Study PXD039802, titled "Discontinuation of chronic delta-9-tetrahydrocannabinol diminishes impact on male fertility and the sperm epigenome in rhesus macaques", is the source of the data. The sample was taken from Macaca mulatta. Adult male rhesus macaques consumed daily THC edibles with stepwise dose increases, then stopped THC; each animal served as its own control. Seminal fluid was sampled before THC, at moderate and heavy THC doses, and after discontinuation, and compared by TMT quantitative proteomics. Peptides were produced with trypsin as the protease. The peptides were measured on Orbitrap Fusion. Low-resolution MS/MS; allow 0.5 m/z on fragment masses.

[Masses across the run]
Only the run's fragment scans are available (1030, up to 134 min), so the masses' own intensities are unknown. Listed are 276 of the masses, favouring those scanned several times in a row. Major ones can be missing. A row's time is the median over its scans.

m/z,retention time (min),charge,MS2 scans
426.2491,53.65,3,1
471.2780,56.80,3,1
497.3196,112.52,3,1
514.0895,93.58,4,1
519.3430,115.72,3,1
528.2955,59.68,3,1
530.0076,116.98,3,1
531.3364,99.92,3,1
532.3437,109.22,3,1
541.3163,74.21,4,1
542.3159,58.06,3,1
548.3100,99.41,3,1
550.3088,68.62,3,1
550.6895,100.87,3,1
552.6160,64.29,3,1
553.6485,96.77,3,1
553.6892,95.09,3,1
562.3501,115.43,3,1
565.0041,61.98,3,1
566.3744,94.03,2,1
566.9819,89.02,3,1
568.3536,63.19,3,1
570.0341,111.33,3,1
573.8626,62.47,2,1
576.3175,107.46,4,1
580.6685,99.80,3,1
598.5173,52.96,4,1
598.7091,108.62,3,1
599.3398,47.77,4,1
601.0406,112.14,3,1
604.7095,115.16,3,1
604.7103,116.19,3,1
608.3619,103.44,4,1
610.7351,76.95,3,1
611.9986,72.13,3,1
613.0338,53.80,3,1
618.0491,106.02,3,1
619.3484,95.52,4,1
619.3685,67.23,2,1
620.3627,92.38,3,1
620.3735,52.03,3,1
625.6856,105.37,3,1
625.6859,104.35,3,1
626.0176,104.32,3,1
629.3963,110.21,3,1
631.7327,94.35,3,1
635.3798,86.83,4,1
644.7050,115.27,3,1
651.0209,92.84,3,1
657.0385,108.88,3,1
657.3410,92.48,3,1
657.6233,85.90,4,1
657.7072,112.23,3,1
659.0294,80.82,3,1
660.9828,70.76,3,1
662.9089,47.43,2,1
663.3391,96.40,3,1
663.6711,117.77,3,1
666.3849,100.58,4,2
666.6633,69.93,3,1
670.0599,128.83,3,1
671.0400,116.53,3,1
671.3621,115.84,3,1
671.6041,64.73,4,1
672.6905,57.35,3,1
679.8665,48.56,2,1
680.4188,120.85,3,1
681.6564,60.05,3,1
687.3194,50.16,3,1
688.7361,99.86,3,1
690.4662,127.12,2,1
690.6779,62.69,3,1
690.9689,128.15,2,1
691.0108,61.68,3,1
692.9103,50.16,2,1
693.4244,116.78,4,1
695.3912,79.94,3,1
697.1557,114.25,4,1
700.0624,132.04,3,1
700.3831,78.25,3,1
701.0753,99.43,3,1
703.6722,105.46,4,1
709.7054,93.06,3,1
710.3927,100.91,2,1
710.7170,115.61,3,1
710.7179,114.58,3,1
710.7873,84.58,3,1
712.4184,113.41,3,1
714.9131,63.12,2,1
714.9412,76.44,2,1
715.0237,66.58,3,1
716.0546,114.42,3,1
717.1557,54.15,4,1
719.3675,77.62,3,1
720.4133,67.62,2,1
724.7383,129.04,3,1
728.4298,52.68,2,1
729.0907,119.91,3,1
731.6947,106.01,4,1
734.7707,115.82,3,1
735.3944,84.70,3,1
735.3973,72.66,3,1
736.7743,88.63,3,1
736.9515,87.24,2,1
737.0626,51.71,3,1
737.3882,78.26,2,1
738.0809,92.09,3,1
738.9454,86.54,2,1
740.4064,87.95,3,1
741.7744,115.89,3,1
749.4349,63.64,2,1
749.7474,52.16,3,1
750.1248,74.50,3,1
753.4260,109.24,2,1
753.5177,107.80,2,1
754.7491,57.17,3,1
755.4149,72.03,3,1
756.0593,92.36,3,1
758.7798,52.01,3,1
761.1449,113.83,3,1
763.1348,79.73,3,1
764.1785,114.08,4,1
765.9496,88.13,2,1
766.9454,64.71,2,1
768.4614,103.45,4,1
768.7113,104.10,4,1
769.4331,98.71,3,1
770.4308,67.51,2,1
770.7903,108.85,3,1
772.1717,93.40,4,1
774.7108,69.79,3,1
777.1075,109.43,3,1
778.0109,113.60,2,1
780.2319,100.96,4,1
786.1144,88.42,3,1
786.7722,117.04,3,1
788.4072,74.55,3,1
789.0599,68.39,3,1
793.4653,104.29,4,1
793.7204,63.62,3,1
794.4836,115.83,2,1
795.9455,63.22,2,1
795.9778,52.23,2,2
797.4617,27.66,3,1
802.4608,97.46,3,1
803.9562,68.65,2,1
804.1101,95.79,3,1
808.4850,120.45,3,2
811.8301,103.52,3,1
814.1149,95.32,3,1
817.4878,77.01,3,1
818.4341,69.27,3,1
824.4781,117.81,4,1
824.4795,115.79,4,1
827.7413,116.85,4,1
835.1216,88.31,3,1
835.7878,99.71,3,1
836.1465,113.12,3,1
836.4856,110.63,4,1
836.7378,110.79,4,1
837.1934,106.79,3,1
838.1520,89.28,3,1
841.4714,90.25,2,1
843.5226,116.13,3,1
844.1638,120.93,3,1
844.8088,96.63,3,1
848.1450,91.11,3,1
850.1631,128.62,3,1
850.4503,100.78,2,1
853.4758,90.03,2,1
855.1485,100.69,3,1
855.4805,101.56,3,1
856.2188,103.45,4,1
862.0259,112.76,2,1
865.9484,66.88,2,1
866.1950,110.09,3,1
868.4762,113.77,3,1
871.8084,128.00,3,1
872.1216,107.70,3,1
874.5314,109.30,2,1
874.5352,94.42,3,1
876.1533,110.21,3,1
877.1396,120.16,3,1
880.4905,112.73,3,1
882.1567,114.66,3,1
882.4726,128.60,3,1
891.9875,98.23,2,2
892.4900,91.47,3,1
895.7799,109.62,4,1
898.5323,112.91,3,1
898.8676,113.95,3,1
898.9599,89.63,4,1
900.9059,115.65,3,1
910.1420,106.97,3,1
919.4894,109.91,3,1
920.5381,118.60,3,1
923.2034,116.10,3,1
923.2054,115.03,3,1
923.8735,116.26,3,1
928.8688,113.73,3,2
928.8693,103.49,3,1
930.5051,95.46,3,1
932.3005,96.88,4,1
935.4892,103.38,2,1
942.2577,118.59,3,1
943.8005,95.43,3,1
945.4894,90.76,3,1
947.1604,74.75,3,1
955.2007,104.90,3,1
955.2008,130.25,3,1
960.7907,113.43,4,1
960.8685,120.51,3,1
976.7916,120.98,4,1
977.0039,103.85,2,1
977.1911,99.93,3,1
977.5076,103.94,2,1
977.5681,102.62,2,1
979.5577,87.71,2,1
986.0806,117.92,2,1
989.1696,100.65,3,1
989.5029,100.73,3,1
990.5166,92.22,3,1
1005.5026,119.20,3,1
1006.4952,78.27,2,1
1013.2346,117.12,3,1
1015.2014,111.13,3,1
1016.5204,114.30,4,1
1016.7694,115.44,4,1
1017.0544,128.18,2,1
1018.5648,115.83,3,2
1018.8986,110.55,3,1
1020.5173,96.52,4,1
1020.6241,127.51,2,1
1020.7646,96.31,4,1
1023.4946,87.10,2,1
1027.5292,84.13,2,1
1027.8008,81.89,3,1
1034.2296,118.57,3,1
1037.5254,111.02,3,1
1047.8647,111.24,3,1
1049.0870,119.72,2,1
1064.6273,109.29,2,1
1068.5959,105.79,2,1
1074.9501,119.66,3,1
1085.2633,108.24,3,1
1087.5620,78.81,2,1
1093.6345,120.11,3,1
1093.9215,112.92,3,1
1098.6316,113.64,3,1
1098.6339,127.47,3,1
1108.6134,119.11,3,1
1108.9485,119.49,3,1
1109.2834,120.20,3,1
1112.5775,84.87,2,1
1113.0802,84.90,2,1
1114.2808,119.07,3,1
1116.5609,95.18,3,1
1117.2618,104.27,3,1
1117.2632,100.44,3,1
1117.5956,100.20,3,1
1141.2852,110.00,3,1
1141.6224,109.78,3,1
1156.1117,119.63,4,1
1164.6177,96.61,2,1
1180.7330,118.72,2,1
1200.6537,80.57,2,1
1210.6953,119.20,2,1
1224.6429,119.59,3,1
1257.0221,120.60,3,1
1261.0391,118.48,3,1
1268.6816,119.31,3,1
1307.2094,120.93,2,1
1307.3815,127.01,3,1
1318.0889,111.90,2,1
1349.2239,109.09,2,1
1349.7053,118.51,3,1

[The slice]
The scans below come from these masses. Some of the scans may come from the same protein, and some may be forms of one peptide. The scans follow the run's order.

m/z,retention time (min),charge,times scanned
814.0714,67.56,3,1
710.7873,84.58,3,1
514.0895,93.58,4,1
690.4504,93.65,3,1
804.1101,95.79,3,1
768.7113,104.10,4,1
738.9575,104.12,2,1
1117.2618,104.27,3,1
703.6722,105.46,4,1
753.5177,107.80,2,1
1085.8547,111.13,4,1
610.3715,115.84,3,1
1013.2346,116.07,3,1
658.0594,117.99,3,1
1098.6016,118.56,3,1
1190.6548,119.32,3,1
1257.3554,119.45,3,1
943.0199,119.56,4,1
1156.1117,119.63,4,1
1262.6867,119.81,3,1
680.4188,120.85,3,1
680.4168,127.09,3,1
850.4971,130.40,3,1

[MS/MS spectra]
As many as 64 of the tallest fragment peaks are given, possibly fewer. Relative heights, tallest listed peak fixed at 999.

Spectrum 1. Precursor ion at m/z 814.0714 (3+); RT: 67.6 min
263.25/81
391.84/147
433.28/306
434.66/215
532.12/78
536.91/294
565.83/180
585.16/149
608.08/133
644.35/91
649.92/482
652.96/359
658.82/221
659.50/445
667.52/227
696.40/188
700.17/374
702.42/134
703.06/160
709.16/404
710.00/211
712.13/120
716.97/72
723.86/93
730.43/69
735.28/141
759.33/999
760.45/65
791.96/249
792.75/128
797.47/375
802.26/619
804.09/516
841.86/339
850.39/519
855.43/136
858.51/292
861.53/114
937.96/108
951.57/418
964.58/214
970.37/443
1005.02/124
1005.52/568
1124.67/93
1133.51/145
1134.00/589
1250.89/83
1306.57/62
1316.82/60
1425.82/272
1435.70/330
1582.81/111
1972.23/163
Possible peptides:
- (+304.21)-QPLSSM(+15.99)C(+57.02)PTIM(+15.99)VGQDGQVR, 90%
From: Glutathione hydrolase (LOC700936, A0A5F7ZVA7)
Explained peaks: b(1) = 433.28; y(12)-H2O++ = 649.92; b(9)-H2O++ = 652.96; y(12)++ = 658.82; y(6) = 702.42; b(4) = 730.43; y(7) = 759.33; y(7) 13C = 760.45; b(11)++ = 791.96; b(12)++ = 841.86; y(8) = 858.51; b(6) = 964.58; y(9) = 1005.52; b(18)-H2O++ or b(7) = 1124.67; b(18)++ = 1134.00; y(12) = 1316.82; b(10) = 1435.70; b(11) = 1582.81

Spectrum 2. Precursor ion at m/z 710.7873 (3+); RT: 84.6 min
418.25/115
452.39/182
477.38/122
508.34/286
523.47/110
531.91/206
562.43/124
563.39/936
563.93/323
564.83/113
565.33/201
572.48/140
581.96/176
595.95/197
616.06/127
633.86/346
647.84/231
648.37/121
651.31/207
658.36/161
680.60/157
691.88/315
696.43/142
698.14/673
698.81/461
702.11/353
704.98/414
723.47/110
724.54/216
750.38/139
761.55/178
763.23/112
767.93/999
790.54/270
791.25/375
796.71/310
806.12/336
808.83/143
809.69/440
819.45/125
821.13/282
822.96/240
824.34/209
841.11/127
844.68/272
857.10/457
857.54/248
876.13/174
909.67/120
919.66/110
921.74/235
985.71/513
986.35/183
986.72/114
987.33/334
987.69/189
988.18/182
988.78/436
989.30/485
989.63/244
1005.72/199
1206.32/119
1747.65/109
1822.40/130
Possible peptides:
- (+304.21)-LFGAK(+304.21)PVSLTGK(+304.21), 98%
From: Serpin family F member 2 (SERPINF2, F7BTD3)
Explained peaks: b(1) = 418.25; y(2) = 508.34; b(5)++ = 563.39; b(2) = 565.33; b(8)-NH3++ or b(8)-H2O++ = 696.43; b(9)++ = 761.55; y(5) = 809.69; y(11)++ = 857.10; y(7) = 1005.72

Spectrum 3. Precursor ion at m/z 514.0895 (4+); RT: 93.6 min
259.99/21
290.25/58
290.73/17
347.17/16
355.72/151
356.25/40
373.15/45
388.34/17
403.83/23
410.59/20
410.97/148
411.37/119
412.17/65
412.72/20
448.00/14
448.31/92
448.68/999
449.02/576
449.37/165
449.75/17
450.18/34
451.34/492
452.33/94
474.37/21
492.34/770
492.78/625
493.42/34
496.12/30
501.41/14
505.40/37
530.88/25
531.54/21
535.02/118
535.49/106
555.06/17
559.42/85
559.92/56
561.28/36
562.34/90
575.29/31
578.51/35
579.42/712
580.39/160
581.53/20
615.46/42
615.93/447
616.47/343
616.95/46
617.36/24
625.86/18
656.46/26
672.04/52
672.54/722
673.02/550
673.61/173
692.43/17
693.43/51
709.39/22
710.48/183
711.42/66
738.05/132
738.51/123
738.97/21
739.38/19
Possible peptides:
- (+304.21)-K(+304.21)PIIGILMQK(+304.21), 99%
From: folate gamma-glutamyl hydrolase (GGH, F7E4X1)
Explained peaks: y(3)++ = 355.72; y(1) = 451.34; y(1) 13C = 452.33; b(5)++ = 559.42; y(2)-NH3 = 562.34; y(2) = 579.42; y(2) 13C = 580.39; b(6)++ = 615.93; b(7)++ = 672.54; y(3) = 710.48; y(3) 13C = 711.42; b(8)++ = 738.05

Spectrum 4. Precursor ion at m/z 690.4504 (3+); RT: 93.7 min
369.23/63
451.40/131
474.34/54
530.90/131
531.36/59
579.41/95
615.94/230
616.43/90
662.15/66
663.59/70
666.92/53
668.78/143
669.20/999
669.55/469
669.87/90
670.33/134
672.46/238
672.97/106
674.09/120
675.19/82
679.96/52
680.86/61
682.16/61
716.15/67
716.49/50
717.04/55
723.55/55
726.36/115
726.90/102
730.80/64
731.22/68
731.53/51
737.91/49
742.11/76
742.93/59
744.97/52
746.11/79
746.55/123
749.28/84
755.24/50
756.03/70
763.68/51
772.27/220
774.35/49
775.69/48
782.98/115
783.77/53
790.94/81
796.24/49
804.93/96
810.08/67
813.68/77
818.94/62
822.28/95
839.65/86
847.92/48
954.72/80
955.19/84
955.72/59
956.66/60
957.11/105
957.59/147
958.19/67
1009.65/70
Relative to scan 3, this peptide measures about 16.00 Da heavier. The peaks in common include scan 3's b(6)++, b(7)++, y(1) and y(2). Shifted by that mass, divided by the ion's charge: that scan's b(8)++ to 746.11, y(3) to 726.36.
Possible peptides:
- (+304.21)-K(+304.21)PIIGILM(+15.99)QK(+304.21), 99%
From: folate gamma-glutamyl hydrolase (GGH, F7E4X1)
Explained peaks: y(1) = 451.40; b(4)++ = 530.90; y(2) = 579.41; b(6)++ = 615.94; b(7)++ = 672.46; y(3) = 726.36; b(8)++ = 746.11; b(9)++ = 810.08; y(4) = 839.65; y(6) = 1009.65

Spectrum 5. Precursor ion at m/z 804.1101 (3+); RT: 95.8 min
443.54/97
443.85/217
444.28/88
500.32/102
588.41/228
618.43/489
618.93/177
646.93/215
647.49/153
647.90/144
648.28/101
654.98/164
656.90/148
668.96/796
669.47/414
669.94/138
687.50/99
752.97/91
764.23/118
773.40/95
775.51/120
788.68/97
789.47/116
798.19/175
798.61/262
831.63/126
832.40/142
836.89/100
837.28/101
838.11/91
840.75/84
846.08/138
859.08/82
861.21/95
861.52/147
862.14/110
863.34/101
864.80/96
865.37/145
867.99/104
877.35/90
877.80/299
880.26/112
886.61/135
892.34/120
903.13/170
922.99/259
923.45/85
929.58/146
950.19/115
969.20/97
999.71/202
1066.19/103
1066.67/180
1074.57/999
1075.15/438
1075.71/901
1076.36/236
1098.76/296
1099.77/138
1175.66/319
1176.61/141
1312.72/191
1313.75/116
Possible peptides:
- (+304.21)-IAVVQAIVHTPGGWAAASDSR, 99%
From: Glutathione hydrolase (LOC700936, A0A5F7ZVA7)
Explained peaks: b(3) or y(12)++ = 588.41; b(9)++ = 618.43; y(13)++ = 656.90; b(10)++ = 668.96; b(4) = 687.50; b(6) = 886.61; b(15)++ or y(18)-H2O++ = 903.13; b(7) = 999.71; y(11) = 1074.57; b(19)++ = 1075.15; b(8) = 1098.76; b(8) 13C = 1099.77; y(12) = 1175.66; y(12) 13C = 1176.61; y(13) = 1312.72; y(13) 13C = 1313.75

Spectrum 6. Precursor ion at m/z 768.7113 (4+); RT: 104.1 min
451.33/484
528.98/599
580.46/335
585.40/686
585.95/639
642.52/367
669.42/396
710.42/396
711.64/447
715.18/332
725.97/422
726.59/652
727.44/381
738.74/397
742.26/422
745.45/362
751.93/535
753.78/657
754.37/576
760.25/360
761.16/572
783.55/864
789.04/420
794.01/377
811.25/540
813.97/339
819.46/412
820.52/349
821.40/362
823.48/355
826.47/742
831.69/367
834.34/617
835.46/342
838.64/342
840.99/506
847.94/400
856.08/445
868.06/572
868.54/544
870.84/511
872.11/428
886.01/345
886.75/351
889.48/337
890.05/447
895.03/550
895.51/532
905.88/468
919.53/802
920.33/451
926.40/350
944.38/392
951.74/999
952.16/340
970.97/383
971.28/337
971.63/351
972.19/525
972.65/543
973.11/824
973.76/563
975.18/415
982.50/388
Possible peptides:
- (+304.21)-YVPAIAHLIHSLNPVK(+304.21)EEK(+304.21) via the M+1 peak, 75%
- (+304.21)-YVPAIAHLIHSLN(+0.98)PVK(+304.21)EEK(+304.21), 25%
A deamidated peptide is hard to tell from a heavier isotope of the unmodified one.
From: Carboxypeptidase (CPVL, F6WTX1)
Explained peaks, taking the likeliest candidate: y(1) = 451.33; y(2) = 580.46; b(10)++ = 710.42; y(9)++ = 826.47; y(10)++ = 895.03; b(6) = 919.53; b(6) 13C = 920.33; y(11)++ = 951.74

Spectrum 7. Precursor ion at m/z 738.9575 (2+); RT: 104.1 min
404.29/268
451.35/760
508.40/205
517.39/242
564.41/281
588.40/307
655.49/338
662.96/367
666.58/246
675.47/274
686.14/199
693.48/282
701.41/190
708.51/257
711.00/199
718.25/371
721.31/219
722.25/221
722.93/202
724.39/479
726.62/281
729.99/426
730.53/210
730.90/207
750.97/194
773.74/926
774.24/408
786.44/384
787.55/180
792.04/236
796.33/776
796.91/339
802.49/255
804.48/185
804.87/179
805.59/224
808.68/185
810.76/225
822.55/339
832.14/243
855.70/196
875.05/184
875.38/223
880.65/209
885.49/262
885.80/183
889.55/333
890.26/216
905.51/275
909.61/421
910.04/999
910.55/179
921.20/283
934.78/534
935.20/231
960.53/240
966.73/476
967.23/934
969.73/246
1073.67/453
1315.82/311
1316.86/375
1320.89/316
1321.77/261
Possible peptides:
- (+304.21)-VLASFFGK(+304.21), 99%
From: Kynurenine--oxoglutarate transaminase 1 (KYAT1, A0A5F7ZAX6)
Explained peaks: b(1) = 404.29; y(1) = 451.35; y(2) = 508.40; b(2) = 517.39; b(3) = 588.40; y(3) = 655.49; b(4) = 675.47; parent-H2O++ = 729.99; y(4) = 802.49; b(5)-H2O = 804.48; b(5) = 822.55; y(5) = 889.55; y(6) = 960.53; b(6) = 969.73; y(7) = 1073.67

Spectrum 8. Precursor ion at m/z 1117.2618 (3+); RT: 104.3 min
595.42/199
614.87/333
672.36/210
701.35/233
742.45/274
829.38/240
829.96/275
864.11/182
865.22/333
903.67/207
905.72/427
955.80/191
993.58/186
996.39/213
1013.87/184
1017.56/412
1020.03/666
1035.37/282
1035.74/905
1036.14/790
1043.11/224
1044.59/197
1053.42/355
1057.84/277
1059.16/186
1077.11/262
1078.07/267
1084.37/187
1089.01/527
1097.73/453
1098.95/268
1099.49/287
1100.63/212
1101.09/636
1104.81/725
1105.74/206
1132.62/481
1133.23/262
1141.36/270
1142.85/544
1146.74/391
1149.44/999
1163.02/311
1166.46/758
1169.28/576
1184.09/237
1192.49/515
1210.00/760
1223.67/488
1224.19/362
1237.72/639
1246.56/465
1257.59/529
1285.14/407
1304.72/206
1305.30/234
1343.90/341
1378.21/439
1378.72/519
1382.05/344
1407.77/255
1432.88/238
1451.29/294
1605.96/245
Possible peptides: no reliable match

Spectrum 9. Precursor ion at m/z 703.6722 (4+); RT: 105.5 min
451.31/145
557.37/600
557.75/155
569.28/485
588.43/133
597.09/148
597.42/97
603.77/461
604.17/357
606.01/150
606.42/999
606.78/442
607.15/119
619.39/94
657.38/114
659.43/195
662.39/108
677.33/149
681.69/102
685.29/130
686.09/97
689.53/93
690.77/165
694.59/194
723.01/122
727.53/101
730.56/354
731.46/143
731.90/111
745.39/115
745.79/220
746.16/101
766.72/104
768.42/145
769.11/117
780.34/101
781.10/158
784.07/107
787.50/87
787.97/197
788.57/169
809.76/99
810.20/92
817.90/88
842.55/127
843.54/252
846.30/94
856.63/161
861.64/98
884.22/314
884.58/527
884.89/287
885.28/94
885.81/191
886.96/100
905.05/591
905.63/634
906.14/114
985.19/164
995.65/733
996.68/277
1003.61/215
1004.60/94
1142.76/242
Possible peptides:
- (+304.21)-GLIAALC(+57.02)PHK(+304.21)FPALQNLALR, 99%
From: Monocyte differentiation antigen CD14 (EGK_16922, G7MUY7)
Explained peaks: b(10)+++ = 557.37; b(3) = 588.43; y(13)+++ = 603.77; b(11)+++ = 606.42; b(9)++ = 619.39; b(4) = 659.43; b(5) = 730.56; b(5) 13C = 731.46; y(11)++ = 787.97; b(6) = 843.54; y(12)++ = 856.63; y(13)++ = 905.05; y(14)++ = 985.19; y(9) = 995.65; y(9) 13C = 996.68; b(7) = 1003.61; b(7) 13C = 1004.60; y(10) = 1142.76

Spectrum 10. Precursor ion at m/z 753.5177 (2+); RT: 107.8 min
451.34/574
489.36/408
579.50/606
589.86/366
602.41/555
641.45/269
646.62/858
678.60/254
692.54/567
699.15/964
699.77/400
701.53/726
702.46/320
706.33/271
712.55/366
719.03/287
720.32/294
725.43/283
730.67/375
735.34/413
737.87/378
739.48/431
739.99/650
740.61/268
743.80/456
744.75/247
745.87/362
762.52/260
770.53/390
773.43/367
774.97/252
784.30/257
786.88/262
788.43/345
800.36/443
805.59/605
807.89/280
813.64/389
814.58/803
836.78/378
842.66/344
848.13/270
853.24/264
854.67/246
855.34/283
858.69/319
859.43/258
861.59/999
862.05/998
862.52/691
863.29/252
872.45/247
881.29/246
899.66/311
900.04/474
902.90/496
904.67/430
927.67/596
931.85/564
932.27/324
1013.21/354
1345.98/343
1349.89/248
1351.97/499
Possible peptides:
- (+304.21)-ALLVLLQK(+304.21), 99%
From: BPI fold containing family B member 2 (BPIFB2, A0A5F7Z812)
Explained peaks: y(1) = 451.34; b(2) = 489.36; y(2) = 579.50; b(3) = 602.41; y(3) = 692.54; b(4) = 701.53; b(4) 13C = 702.46; y(4) = 805.59; b(5) = 814.58; y(5) = 904.67; b(6) = 927.67

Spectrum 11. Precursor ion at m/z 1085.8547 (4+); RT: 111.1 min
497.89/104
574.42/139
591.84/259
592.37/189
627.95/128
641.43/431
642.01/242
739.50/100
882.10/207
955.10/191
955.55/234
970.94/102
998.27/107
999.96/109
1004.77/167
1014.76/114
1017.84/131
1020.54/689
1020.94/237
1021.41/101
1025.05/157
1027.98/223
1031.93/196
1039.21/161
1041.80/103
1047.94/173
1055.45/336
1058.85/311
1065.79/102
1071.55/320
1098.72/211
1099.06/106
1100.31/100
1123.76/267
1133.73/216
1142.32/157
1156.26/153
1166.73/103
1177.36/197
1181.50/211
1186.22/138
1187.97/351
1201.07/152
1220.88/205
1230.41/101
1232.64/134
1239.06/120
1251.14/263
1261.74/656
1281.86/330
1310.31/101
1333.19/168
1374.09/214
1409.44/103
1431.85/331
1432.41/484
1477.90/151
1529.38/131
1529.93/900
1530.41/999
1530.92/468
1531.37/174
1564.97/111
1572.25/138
Possible peptides: no reliable match

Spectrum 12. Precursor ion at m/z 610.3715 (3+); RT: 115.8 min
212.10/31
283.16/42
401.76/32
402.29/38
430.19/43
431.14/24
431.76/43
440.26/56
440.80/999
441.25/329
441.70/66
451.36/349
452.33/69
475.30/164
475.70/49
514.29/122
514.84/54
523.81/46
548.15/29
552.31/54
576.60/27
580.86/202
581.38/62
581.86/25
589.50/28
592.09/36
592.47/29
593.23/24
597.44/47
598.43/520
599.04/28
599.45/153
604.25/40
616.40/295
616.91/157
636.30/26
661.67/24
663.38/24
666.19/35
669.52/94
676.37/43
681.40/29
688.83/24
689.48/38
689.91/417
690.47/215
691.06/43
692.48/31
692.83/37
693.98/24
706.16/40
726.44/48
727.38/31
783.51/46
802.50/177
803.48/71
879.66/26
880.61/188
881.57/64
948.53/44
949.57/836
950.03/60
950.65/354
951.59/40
Possible peptides:
- (+304.21)-VLVWFPGGAFK(+304.21), 99%
From: Carboxylic ester hydrolase (CES5A, F7AIM4)
Explained peaks: y(6)++ = 440.80; y(1) = 451.36; y(1) 13C = 452.33; b(5)++ = 475.30; y(7)++ = 514.29; b(8)++ = 580.86; y(2) = 598.43; b(3) or b(9)++ = 616.40; y(3) = 669.52; b(10)++ = 689.91; y(4) = 726.44; y(5) = 783.51; b(4) = 802.50; b(4) 13C = 803.48; y(6) = 880.61; y(6) 13C = 881.57; b(5) = 949.57

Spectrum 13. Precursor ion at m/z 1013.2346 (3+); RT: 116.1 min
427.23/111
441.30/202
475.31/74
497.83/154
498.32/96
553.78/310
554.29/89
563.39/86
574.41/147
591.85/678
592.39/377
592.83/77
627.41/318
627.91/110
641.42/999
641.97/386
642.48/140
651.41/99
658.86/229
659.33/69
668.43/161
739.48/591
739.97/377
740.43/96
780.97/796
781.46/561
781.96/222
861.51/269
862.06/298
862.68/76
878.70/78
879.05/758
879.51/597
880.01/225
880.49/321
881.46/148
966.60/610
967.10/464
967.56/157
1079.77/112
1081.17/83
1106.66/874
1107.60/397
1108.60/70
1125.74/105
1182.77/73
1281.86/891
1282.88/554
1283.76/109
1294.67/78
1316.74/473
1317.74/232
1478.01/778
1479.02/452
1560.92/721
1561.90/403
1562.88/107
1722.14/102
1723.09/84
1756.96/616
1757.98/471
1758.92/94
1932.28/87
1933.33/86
Possible peptides:
- (+304.21)-AVVHGILMGVPVPFPIPEPDGC(+57.02)K(+304.21), 99%
From: NPC intracellular cholesterol transporter 2 (NPC2, I0FNJ1)
Explained peaks: b(2) = 475.31; b(7)++ = 497.83; y(7)++ = 553.78; b(8)++ = 563.39; b(3) = 574.41; b(9)++ = 591.85; b(10)++ = 641.42; y(3)-NH3 = 651.41; y(9)++ = 658.86; y(3) = 668.43; b(12)++ = 739.48; y(11)++ = 780.97; b(14)++ = 861.51; y(13)++ = 879.05; y(5) = 880.49; y(5) 13C = 881.46; b(16)++ = 966.60; b(18)++ = 1079.77; y(7) = 1106.66; y(7) 13C = 1107.60; b(8) = 1125.74; b(9) = 1182.77; b(10) = 1281.86; b(10) 13C = 1282.88; b(22)++ = 1294.67; y(9) = 1316.74; y(9) 13C = 1317.74; b(12) = 1478.01; b(12) 13C = 1479.02; y(11) = 1560.92; y(11) 13C = 1561.90; b(14) = 1722.14; b(14) 13C = 1723.09; y(13) = 1756.96; y(13) 13C = 1757.98; b(16) = 1932.28; b(16) 13C = 1933.33

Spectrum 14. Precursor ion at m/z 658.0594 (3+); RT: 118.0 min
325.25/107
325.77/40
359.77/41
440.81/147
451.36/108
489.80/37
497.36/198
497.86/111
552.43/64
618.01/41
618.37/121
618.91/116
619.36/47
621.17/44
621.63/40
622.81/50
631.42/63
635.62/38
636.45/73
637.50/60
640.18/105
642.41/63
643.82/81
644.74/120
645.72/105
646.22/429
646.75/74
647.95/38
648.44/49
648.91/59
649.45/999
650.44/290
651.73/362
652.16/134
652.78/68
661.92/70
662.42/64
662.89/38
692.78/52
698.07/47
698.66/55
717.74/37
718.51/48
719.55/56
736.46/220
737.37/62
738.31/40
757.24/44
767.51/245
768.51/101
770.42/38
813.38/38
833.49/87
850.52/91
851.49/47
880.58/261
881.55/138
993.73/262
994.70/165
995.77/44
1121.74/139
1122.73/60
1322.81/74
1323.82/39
Possible peptides:
- (+304.21)-FLAMLLQNSPTK(+304.21) via the M+1 peak, 99%
From: Ectonucleoside triphosphate diphosphohydrolase 3 (ENTPD3, A0A5F7ZPG7)
Explained peaks: y(3)++ = 325.25; b(5)++ = 440.81; y(1) = 451.36; y(6)++ = 489.80; b(6)++ = 497.36; y(2) = 552.43; b(8)++ or b(3)-H2O = 618.37; y(3)-H2O = 631.42; b(3) = 636.45; y(3) = 649.45; y(3) 13C = 650.44; parent-H2O+++ = 651.73; b(9)++ = 661.92; y(4)-H2O = 718.51; y(4)-NH3 = 719.55; y(4) = 736.46; y(4) 13C = 737.37; b(4) = 767.51; b(4) 13C = 768.51; y(5)-NH3 = 833.49; y(5) = 850.52; y(5) 13C = 851.49; b(5) = 880.58; b(5) 13C = 881.55; b(6) = 993.73; b(6) 13C = 994.70; b(7) = 1121.74; b(7) 13C = 1122.73; b(9) = 1322.81; b(9) 13C = 1323.82

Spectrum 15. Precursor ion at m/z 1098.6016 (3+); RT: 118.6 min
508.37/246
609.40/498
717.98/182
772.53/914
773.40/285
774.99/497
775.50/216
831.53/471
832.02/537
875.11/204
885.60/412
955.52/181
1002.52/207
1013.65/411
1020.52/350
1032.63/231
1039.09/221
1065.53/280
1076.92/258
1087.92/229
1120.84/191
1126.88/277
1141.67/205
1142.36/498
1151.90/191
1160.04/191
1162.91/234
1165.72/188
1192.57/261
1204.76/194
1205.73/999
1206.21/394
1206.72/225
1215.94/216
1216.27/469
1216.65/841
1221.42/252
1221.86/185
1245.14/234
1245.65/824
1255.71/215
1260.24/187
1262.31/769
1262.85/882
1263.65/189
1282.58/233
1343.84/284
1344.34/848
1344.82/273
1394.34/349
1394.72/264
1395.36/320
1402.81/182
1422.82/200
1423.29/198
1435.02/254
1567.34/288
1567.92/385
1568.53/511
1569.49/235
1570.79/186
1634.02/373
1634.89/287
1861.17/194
Possible peptides: no peptide assigned

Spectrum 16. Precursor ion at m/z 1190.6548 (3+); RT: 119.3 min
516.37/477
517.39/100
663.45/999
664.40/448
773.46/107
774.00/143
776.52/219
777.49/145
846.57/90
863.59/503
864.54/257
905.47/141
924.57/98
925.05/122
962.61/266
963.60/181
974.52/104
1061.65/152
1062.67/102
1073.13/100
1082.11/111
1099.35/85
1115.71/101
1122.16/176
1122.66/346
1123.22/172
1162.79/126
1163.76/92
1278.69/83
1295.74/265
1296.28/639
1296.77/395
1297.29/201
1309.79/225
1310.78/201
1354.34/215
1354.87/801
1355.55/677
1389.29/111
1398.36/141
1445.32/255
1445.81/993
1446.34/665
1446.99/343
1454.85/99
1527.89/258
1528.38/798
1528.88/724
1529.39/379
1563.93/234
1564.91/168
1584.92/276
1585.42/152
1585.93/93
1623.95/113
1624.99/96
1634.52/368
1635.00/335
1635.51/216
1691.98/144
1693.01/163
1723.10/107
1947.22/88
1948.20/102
Possible peptides:
- (+304.21)-DAGVEEPIYATIGAGVVNTVFTVVSLFLVER, 99%
From: Solute carrier family 2, facilitated glucose transporter member 3 (LOC715795, F7GR02)
Explained peaks: y(4) = 516.37; y(4) 13C = 517.39; y(5) = 663.45; y(5) 13C = 664.40; y(6) = 776.52; y(7)-NH3 or b(14)++ = 846.57; y(7) = 863.59; y(7) 13C = 864.54; b(6) = 905.47; b(16)++ = 924.57; y(8) = 962.61; y(8) 13C = 963.60; a(7) or b(17)++ = 974.52; y(9) = 1061.65; y(9) 13C = 1062.67; b(8) = 1115.71; b(20)-H2O++ = 1122.16; y(10) = 1162.79; y(10) 13C = 1163.76; b(9) = 1278.69; b(23)-H2O++ = 1295.74; y(11) = 1309.79; y(11) 13C = 1310.78; b(24)++ = 1354.34; b(26)-H2O++ = 1445.32; b(27)++ = 1527.89; b(12) = 1563.93; b(12) 13C = 1564.91; y(14) = 1623.95; y(14) 13C = 1624.99; b(14) = 1691.98; b(14) 13C = 1693.01; y(15) = 1723.10; b(17) = 1947.22; b(17) 13C = 1948.20

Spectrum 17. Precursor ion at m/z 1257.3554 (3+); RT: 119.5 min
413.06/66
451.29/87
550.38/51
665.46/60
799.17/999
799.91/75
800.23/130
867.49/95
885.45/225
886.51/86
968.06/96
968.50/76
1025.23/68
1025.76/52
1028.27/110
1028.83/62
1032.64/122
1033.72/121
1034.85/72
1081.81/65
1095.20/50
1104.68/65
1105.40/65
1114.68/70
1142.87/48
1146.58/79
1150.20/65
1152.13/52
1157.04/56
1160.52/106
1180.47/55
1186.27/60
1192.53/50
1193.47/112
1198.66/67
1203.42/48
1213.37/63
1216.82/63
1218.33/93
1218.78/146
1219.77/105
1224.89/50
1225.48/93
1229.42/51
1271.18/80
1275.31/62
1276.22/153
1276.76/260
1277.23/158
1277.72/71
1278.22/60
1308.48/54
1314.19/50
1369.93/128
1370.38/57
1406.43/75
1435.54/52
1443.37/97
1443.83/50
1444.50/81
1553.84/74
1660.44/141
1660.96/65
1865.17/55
Possible peptides:
- (+304.21)-MVVGASGGTQ(+0.98)ITTATALAIIYNLWFGYDVK(+304.21), 50%
- (+304.21)-MVVGASGGTQITTATALAIIYN(+0.98)LWFGYDVK(+304.21), 10%
- (+304.21)-MVVGASGGTQITTATALAIIYNLWFGYDVK(+304.21) via the M+1 peak, 10%
From: Glutathione hydrolase (LOC700936, A0A5F7ZVA7), if the peptide is right
Explained peaks, taking the likeliest candidate: y(1) = 451.29; y(2) = 550.38; y(3) = 665.46; y(5)-H2O or b(16)-H2O++ = 867.49; y(5) = 885.45; y(5) 13C = 886.51; b(18)++ = 968.50; b(19)++ = 1025.23; y(6) = 1032.64; b(20)++ = 1081.81; b(10) = 1193.47; y(7) = 1218.78; y(7) 13C = 1219.77; b(23)++ = 1276.76; b(24)++ = 1369.93; b(25)++ = 1443.37; b(29)++ = 1660.44

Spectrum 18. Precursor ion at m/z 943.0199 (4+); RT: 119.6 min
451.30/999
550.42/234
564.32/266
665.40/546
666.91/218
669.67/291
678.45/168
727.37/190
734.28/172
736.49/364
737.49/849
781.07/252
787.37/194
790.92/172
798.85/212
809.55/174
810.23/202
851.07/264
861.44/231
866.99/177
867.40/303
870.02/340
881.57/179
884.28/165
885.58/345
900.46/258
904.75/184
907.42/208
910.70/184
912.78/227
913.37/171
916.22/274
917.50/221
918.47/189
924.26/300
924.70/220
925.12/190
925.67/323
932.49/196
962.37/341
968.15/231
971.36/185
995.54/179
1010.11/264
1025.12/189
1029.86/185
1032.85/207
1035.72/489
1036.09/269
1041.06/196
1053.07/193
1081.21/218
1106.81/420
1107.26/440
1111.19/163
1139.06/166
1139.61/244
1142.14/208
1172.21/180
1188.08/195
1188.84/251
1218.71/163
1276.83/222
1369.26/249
Possible peptides:
- (+304.21)-MVVGASGGTQITTATALAIIYNLWFGYDVK(+304.21), 90%
From: Glutathione hydrolase (LOC700936, A0A5F7ZVA7)
Explained peaks: y(1) = 451.30; y(2) = 550.42; y(3) = 665.40; y(5) = 885.58; b(17)++ = 932.49; b(18)++ = 968.15; y(14)++ = 1010.11; b(20)++ = 1081.21; y(7) = 1218.71; b(24)++ = 1369.26

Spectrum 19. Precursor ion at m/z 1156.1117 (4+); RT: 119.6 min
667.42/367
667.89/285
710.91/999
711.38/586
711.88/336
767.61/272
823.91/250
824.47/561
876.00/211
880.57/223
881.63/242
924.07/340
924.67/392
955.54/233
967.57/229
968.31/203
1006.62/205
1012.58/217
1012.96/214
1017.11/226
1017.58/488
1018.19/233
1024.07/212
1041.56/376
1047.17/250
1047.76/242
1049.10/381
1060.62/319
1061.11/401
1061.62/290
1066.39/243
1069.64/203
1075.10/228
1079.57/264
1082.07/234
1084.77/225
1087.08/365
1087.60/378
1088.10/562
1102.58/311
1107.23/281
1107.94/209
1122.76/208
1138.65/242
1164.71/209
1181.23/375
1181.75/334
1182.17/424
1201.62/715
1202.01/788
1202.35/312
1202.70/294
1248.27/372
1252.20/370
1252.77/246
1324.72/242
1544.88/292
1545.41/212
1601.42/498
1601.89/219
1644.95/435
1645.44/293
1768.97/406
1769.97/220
Possible peptides:
- (+304.21)-NIEFFGGDPSSVTIFGESAGAISVSSLILSPMAEGLFHK(+304.21) via the M+1 peak, 80%
- (+304.21)-N(+0.98)IEFFGGDPSSVTIFGESAGAISVSSLILSPMAEGLFHK(+304.21), 5%
A deamidated peptide is hard to tell from a heavier isotope of the unmodified one.
From: Carboxylic ester hydrolase (CES5A, F7AIM4)
Explained peaks, taking the likeliest candidate: y(9)++ = 667.42; y(10)++ = 710.91; y(11)++ = 767.61; y(12)++ = 823.91; y(13)++ = 880.57; y(14)++ = 924.07; b(5) = 955.54; y(15)++ = 967.57; b(6) = 1012.58; y(16)++ or y(27)-H2O+++ = 1017.11; y(17)++ = 1060.62; b(7) = 1069.64; y(20)++ = 1181.23; y(23)++ = 1324.72; b(14) = 1768.97; b(14) 13C = 1769.97

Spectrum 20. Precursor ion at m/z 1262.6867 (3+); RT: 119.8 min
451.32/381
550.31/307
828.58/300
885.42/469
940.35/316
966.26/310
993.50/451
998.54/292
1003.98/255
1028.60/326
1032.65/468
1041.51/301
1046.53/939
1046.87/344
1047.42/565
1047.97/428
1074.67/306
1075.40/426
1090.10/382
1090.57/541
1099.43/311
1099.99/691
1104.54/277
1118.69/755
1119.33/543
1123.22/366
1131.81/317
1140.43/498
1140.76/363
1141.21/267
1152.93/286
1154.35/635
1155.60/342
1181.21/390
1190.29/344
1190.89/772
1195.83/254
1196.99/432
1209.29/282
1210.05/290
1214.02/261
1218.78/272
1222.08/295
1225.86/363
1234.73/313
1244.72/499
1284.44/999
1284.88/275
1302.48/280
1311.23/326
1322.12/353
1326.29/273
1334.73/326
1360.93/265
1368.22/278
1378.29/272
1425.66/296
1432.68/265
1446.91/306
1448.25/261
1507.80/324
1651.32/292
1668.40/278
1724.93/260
Relative to scan 18, this peptide measures about 16.99 Da heavier. The peaks in common include scan 18's y(1), y(2), y(5) and y(7).
Possible peptides:
- (+304.21)-M(+15.99)VVGASGGTQITTATALAIIYN(+0.98)LWFGYDVK(+304.21), 75%
- (+304.21)-M(+15.99)VVGASGGTQITTATALAIIYNLWFGYDVK(+304.21) via the M+1 peak, 10%
A deamidated peptide is hard to tell from a heavier isotope of the unmodified one.
From: Glutathione hydrolase (LOC700936, A0A5F7ZVA7)
Explained peaks, taking the likeliest candidate: y(1) = 451.32; y(2) = 550.31; y(4) = 828.58; y(5) = 885.42; b(17)++ = 940.35; y(6) = 1032.65; y(15)++ = 1046.53; y(7) = 1218.78; b(23)++ = 1284.88; y(23)++ = 1432.68; y(9) = 1446.91

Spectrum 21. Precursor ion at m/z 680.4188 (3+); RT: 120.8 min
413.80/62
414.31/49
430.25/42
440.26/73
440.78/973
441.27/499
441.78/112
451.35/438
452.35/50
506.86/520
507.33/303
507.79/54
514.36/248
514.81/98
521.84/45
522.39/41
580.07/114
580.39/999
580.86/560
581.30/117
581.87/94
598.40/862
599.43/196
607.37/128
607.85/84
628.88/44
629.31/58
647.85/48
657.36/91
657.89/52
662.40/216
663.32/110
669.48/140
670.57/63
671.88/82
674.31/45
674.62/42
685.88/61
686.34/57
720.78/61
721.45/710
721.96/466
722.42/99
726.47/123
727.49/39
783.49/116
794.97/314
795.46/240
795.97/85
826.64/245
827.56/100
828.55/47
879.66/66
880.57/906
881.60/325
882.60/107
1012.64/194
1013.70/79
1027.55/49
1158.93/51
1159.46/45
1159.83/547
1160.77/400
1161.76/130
Relative to scan 12, the neutral mass is about 210.14 Da heavier. Recurring here: scan 12's y(1), y(2), y(3), y(4), y(5), y(6), y(6)++ and y(7)++. Moved by the same mass, divided by the ion's charge: that scan's b(4) to 1012.64 (b(6) here), b(5) to 1159.83 (b(7) here), b(5)++ to 580.86 (b(7)++ here), b(8)++ to 685.88 (b(10)++ here), b(10)++ to 794.97 (b(12)++ here).
Possible peptides:
- (+304.21)-LPVLVWFPGGAFK(+304.21), 99%
From: Carboxylic ester hydrolase (CES5A, F7AIM4)
Explained peaks: y(6)++ = 440.78; y(1) = 451.35; y(1) 13C = 452.35; b(6)++ = 506.86; y(7)++ = 514.36; b(7)++ = 580.86; y(2) = 598.40; y(2) 13C = 599.43; y(8)++ = 607.37; b(8)++ = 628.88; b(9)++ or y(9)++ = 657.36; y(3) = 669.48; y(3) 13C = 670.57; b(10)++ = 685.88; b(11)++ = 721.45; y(4) = 726.47; y(5) = 783.49; b(12)++ = 794.97; b(5) = 826.64; b(5) 13C = 827.56; y(6) = 880.57; y(6) 13C = 881.60; b(6) = 1012.64; b(6) 13C = 1013.70; y(7) = 1027.55; b(7) = 1159.83; b(7) 13C = 1160.77

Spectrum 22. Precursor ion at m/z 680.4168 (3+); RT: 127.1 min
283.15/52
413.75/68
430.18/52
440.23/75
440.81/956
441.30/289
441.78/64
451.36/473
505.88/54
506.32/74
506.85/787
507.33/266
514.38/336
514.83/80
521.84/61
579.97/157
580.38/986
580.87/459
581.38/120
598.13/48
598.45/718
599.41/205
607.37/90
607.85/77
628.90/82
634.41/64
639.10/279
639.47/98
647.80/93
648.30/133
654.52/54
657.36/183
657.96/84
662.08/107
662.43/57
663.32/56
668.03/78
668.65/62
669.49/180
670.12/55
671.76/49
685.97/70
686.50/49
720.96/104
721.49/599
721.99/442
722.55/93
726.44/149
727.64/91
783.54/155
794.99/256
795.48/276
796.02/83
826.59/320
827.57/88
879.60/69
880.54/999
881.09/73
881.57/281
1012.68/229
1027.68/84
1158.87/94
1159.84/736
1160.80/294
The same precursor as scan 21, but 6 min later. Recurring here: that scan's y(3), y(4), y(5), y(6), y(6)++, y(7), y(7)++ and y(8)++.
Possible peptides:
- (+304.21)-LPVLVWFPGGAFK(+304.21), 99%
From: Carboxylic ester hydrolase (CES5A, F7AIM4)
Explained peaks: y(6)++ = 440.81; y(1) = 451.36; b(6)++ = 506.85; y(7)++ = 514.38; b(7)++ or y(2)-H2O = 580.38; y(2) = 598.45; y(2) 13C = 599.41; y(8)++ = 607.37; b(8)++ = 628.90; b(9)++ or y(9)++ = 657.36; y(3) = 669.49; b(10)++ = 685.97; b(11)++ = 721.49; y(4) = 726.44; y(5) = 783.54; b(12)++ = 794.99; b(5) = 826.59; b(5) 13C = 827.57; y(6) = 880.54; b(6) = 1012.68; y(7) = 1027.68; b(7) = 1159.84; b(7) 13C = 1160.80

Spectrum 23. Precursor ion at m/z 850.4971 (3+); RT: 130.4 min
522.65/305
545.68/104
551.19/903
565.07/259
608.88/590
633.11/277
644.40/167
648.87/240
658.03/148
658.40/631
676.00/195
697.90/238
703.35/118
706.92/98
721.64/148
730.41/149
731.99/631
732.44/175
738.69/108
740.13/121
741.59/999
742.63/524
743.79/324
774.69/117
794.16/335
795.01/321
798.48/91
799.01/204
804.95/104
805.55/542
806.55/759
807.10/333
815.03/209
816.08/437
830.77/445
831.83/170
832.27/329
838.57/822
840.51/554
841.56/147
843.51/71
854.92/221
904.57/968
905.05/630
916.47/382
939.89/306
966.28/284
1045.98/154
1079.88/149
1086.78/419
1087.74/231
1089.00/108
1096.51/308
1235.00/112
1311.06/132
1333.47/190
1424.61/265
Possible peptides:
- (+304.21)-DGLLDLLGDVFFVVPALITAR via the M+1 peak, 90%
From: Carboxylic ester hydrolase (CES5A, F7AIM4)
Explained peaks: y(6) = 644.40; b(10)++ = 658.40; b(4) = 703.35; b(11)++ = 731.99; y(7) = 741.59; y(7) 13C = 742.63; b(12)++ = 805.55; y(8) = 840.51; y(8) 13C = 841.56; b(14)++ = 904.57; y(9) = 939.89; y(10) = 1086.78; y(10) 13C = 1087.74

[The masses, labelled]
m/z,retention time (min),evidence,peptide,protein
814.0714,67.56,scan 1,(+304.21)-QPLSSM(+15.99)C(+57.02)PTIM(+15.99)VGQDGQVR,Glutathione hydrolase (A0A5F7ZVA7)
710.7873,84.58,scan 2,(+304.21)-LFGAK(+304.21)PVSLTGK(+304.21),SERPINF2
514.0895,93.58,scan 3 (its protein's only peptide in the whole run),(+304.21)-K(+304.21)PIIGILMQK(+304.21),GGH (rests on one peptide)
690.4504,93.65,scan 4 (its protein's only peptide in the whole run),(+304.21)-K(+304.21)PIIGILM(+15.99)QK(+304.21),GGH (rests on one peptide)
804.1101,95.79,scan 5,(+304.21)-IAVVQAIVHTPGGWAAASDSR,Glutathione hydrolase (A0A5F7ZVA7)
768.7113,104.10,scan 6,(+304.21)-YVPAIAHLIHSLNPVK(+304.21)EEK(+304.21) via the M+1 peak (uncertain),CPVL
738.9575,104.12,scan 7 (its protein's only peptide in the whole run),(+304.21)-VLASFFGK(+304.21),KYAT1 (rests on one peptide)
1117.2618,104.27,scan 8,unknown,-
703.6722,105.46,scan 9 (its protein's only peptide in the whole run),(+304.21)-GLIAALC(+57.02)PHK(+304.21)FPALQNLALR,Monocyte differentiation antigen CD14 (G7MUY7) (rests on one peptide)
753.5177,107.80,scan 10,(+304.21)-ALLVLLQK(+304.21),BPIFB2
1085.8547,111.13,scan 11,unknown,-
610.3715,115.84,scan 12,(+304.21)-VLVWFPGGAFK(+304.21),CES5A
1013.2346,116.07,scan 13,(+304.21)-AVVHGILMGVPVPFPIPEPDGC(+57.02)K(+304.21),NPC2
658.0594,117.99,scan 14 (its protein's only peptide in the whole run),(+304.21)-FLAMLLQNSPTK(+304.21) via the M+1 peak,ENTPD3 (rests on one peptide)
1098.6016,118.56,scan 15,unknown,-
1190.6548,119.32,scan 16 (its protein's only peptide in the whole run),(+304.21)-DAGVEEPIYATIGAGVVNTVFTVVSLFLVER,"Solute carrier family 2, facilitated glucose transporter member 3 (F7GR02) (rests on one peptide)"
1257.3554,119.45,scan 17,(+304.21)-MVVGASGGTQ(+0.98)ITTATALAIIYNLWFGYDVK(+304.21) (only a guess),"Glutathione hydrolase (A0A5F7ZVA7), if the peptide is right"
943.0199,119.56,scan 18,(+304.21)-MVVGASGGTQITTATALAIIYNLWFGYDVK(+304.21),Glutathione hydrolase (A0A5F7ZVA7)
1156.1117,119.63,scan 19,(+304.21)-NIEFFGGDPSSVTIFGESAGAISVSSLILSPMAEGLFHK(+304.21) via the M+1 peak (uncertain),CES5A
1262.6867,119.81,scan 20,(+304.21)-M(+15.99)VVGASGGTQITTATALAIIYN(+0.98)LWFGYDVK(+304.21) (uncertain),Glutathione hydrolase (A0A5F7ZVA7)
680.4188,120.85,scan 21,(+304.21)-LPVLVWFPGGAFK(+304.21),CES5A
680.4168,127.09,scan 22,(+304.21)-LPVLVWFPGGAFK(+304.21),CES5A
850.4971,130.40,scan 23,(+304.21)-DGLLDLLGDVFFVVPALITAR via the M+1 peak,CES5A

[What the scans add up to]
- Scans 1, 5, 18 and 20: 3 peptides of Glutathione hydrolase (LOC700936, A0A5F7ZVA7). These scans cover residues 443-491 and 536-556 of its 564 residues. Scan 17 may belong here too.
- Scans 12, 19, 21, 22 and 23: 4 peptides of Carboxylic ester hydrolase (CES5A, F7AIM4). These scans cover residues 166-178, 237-275 and 429-449 of its 604 residues.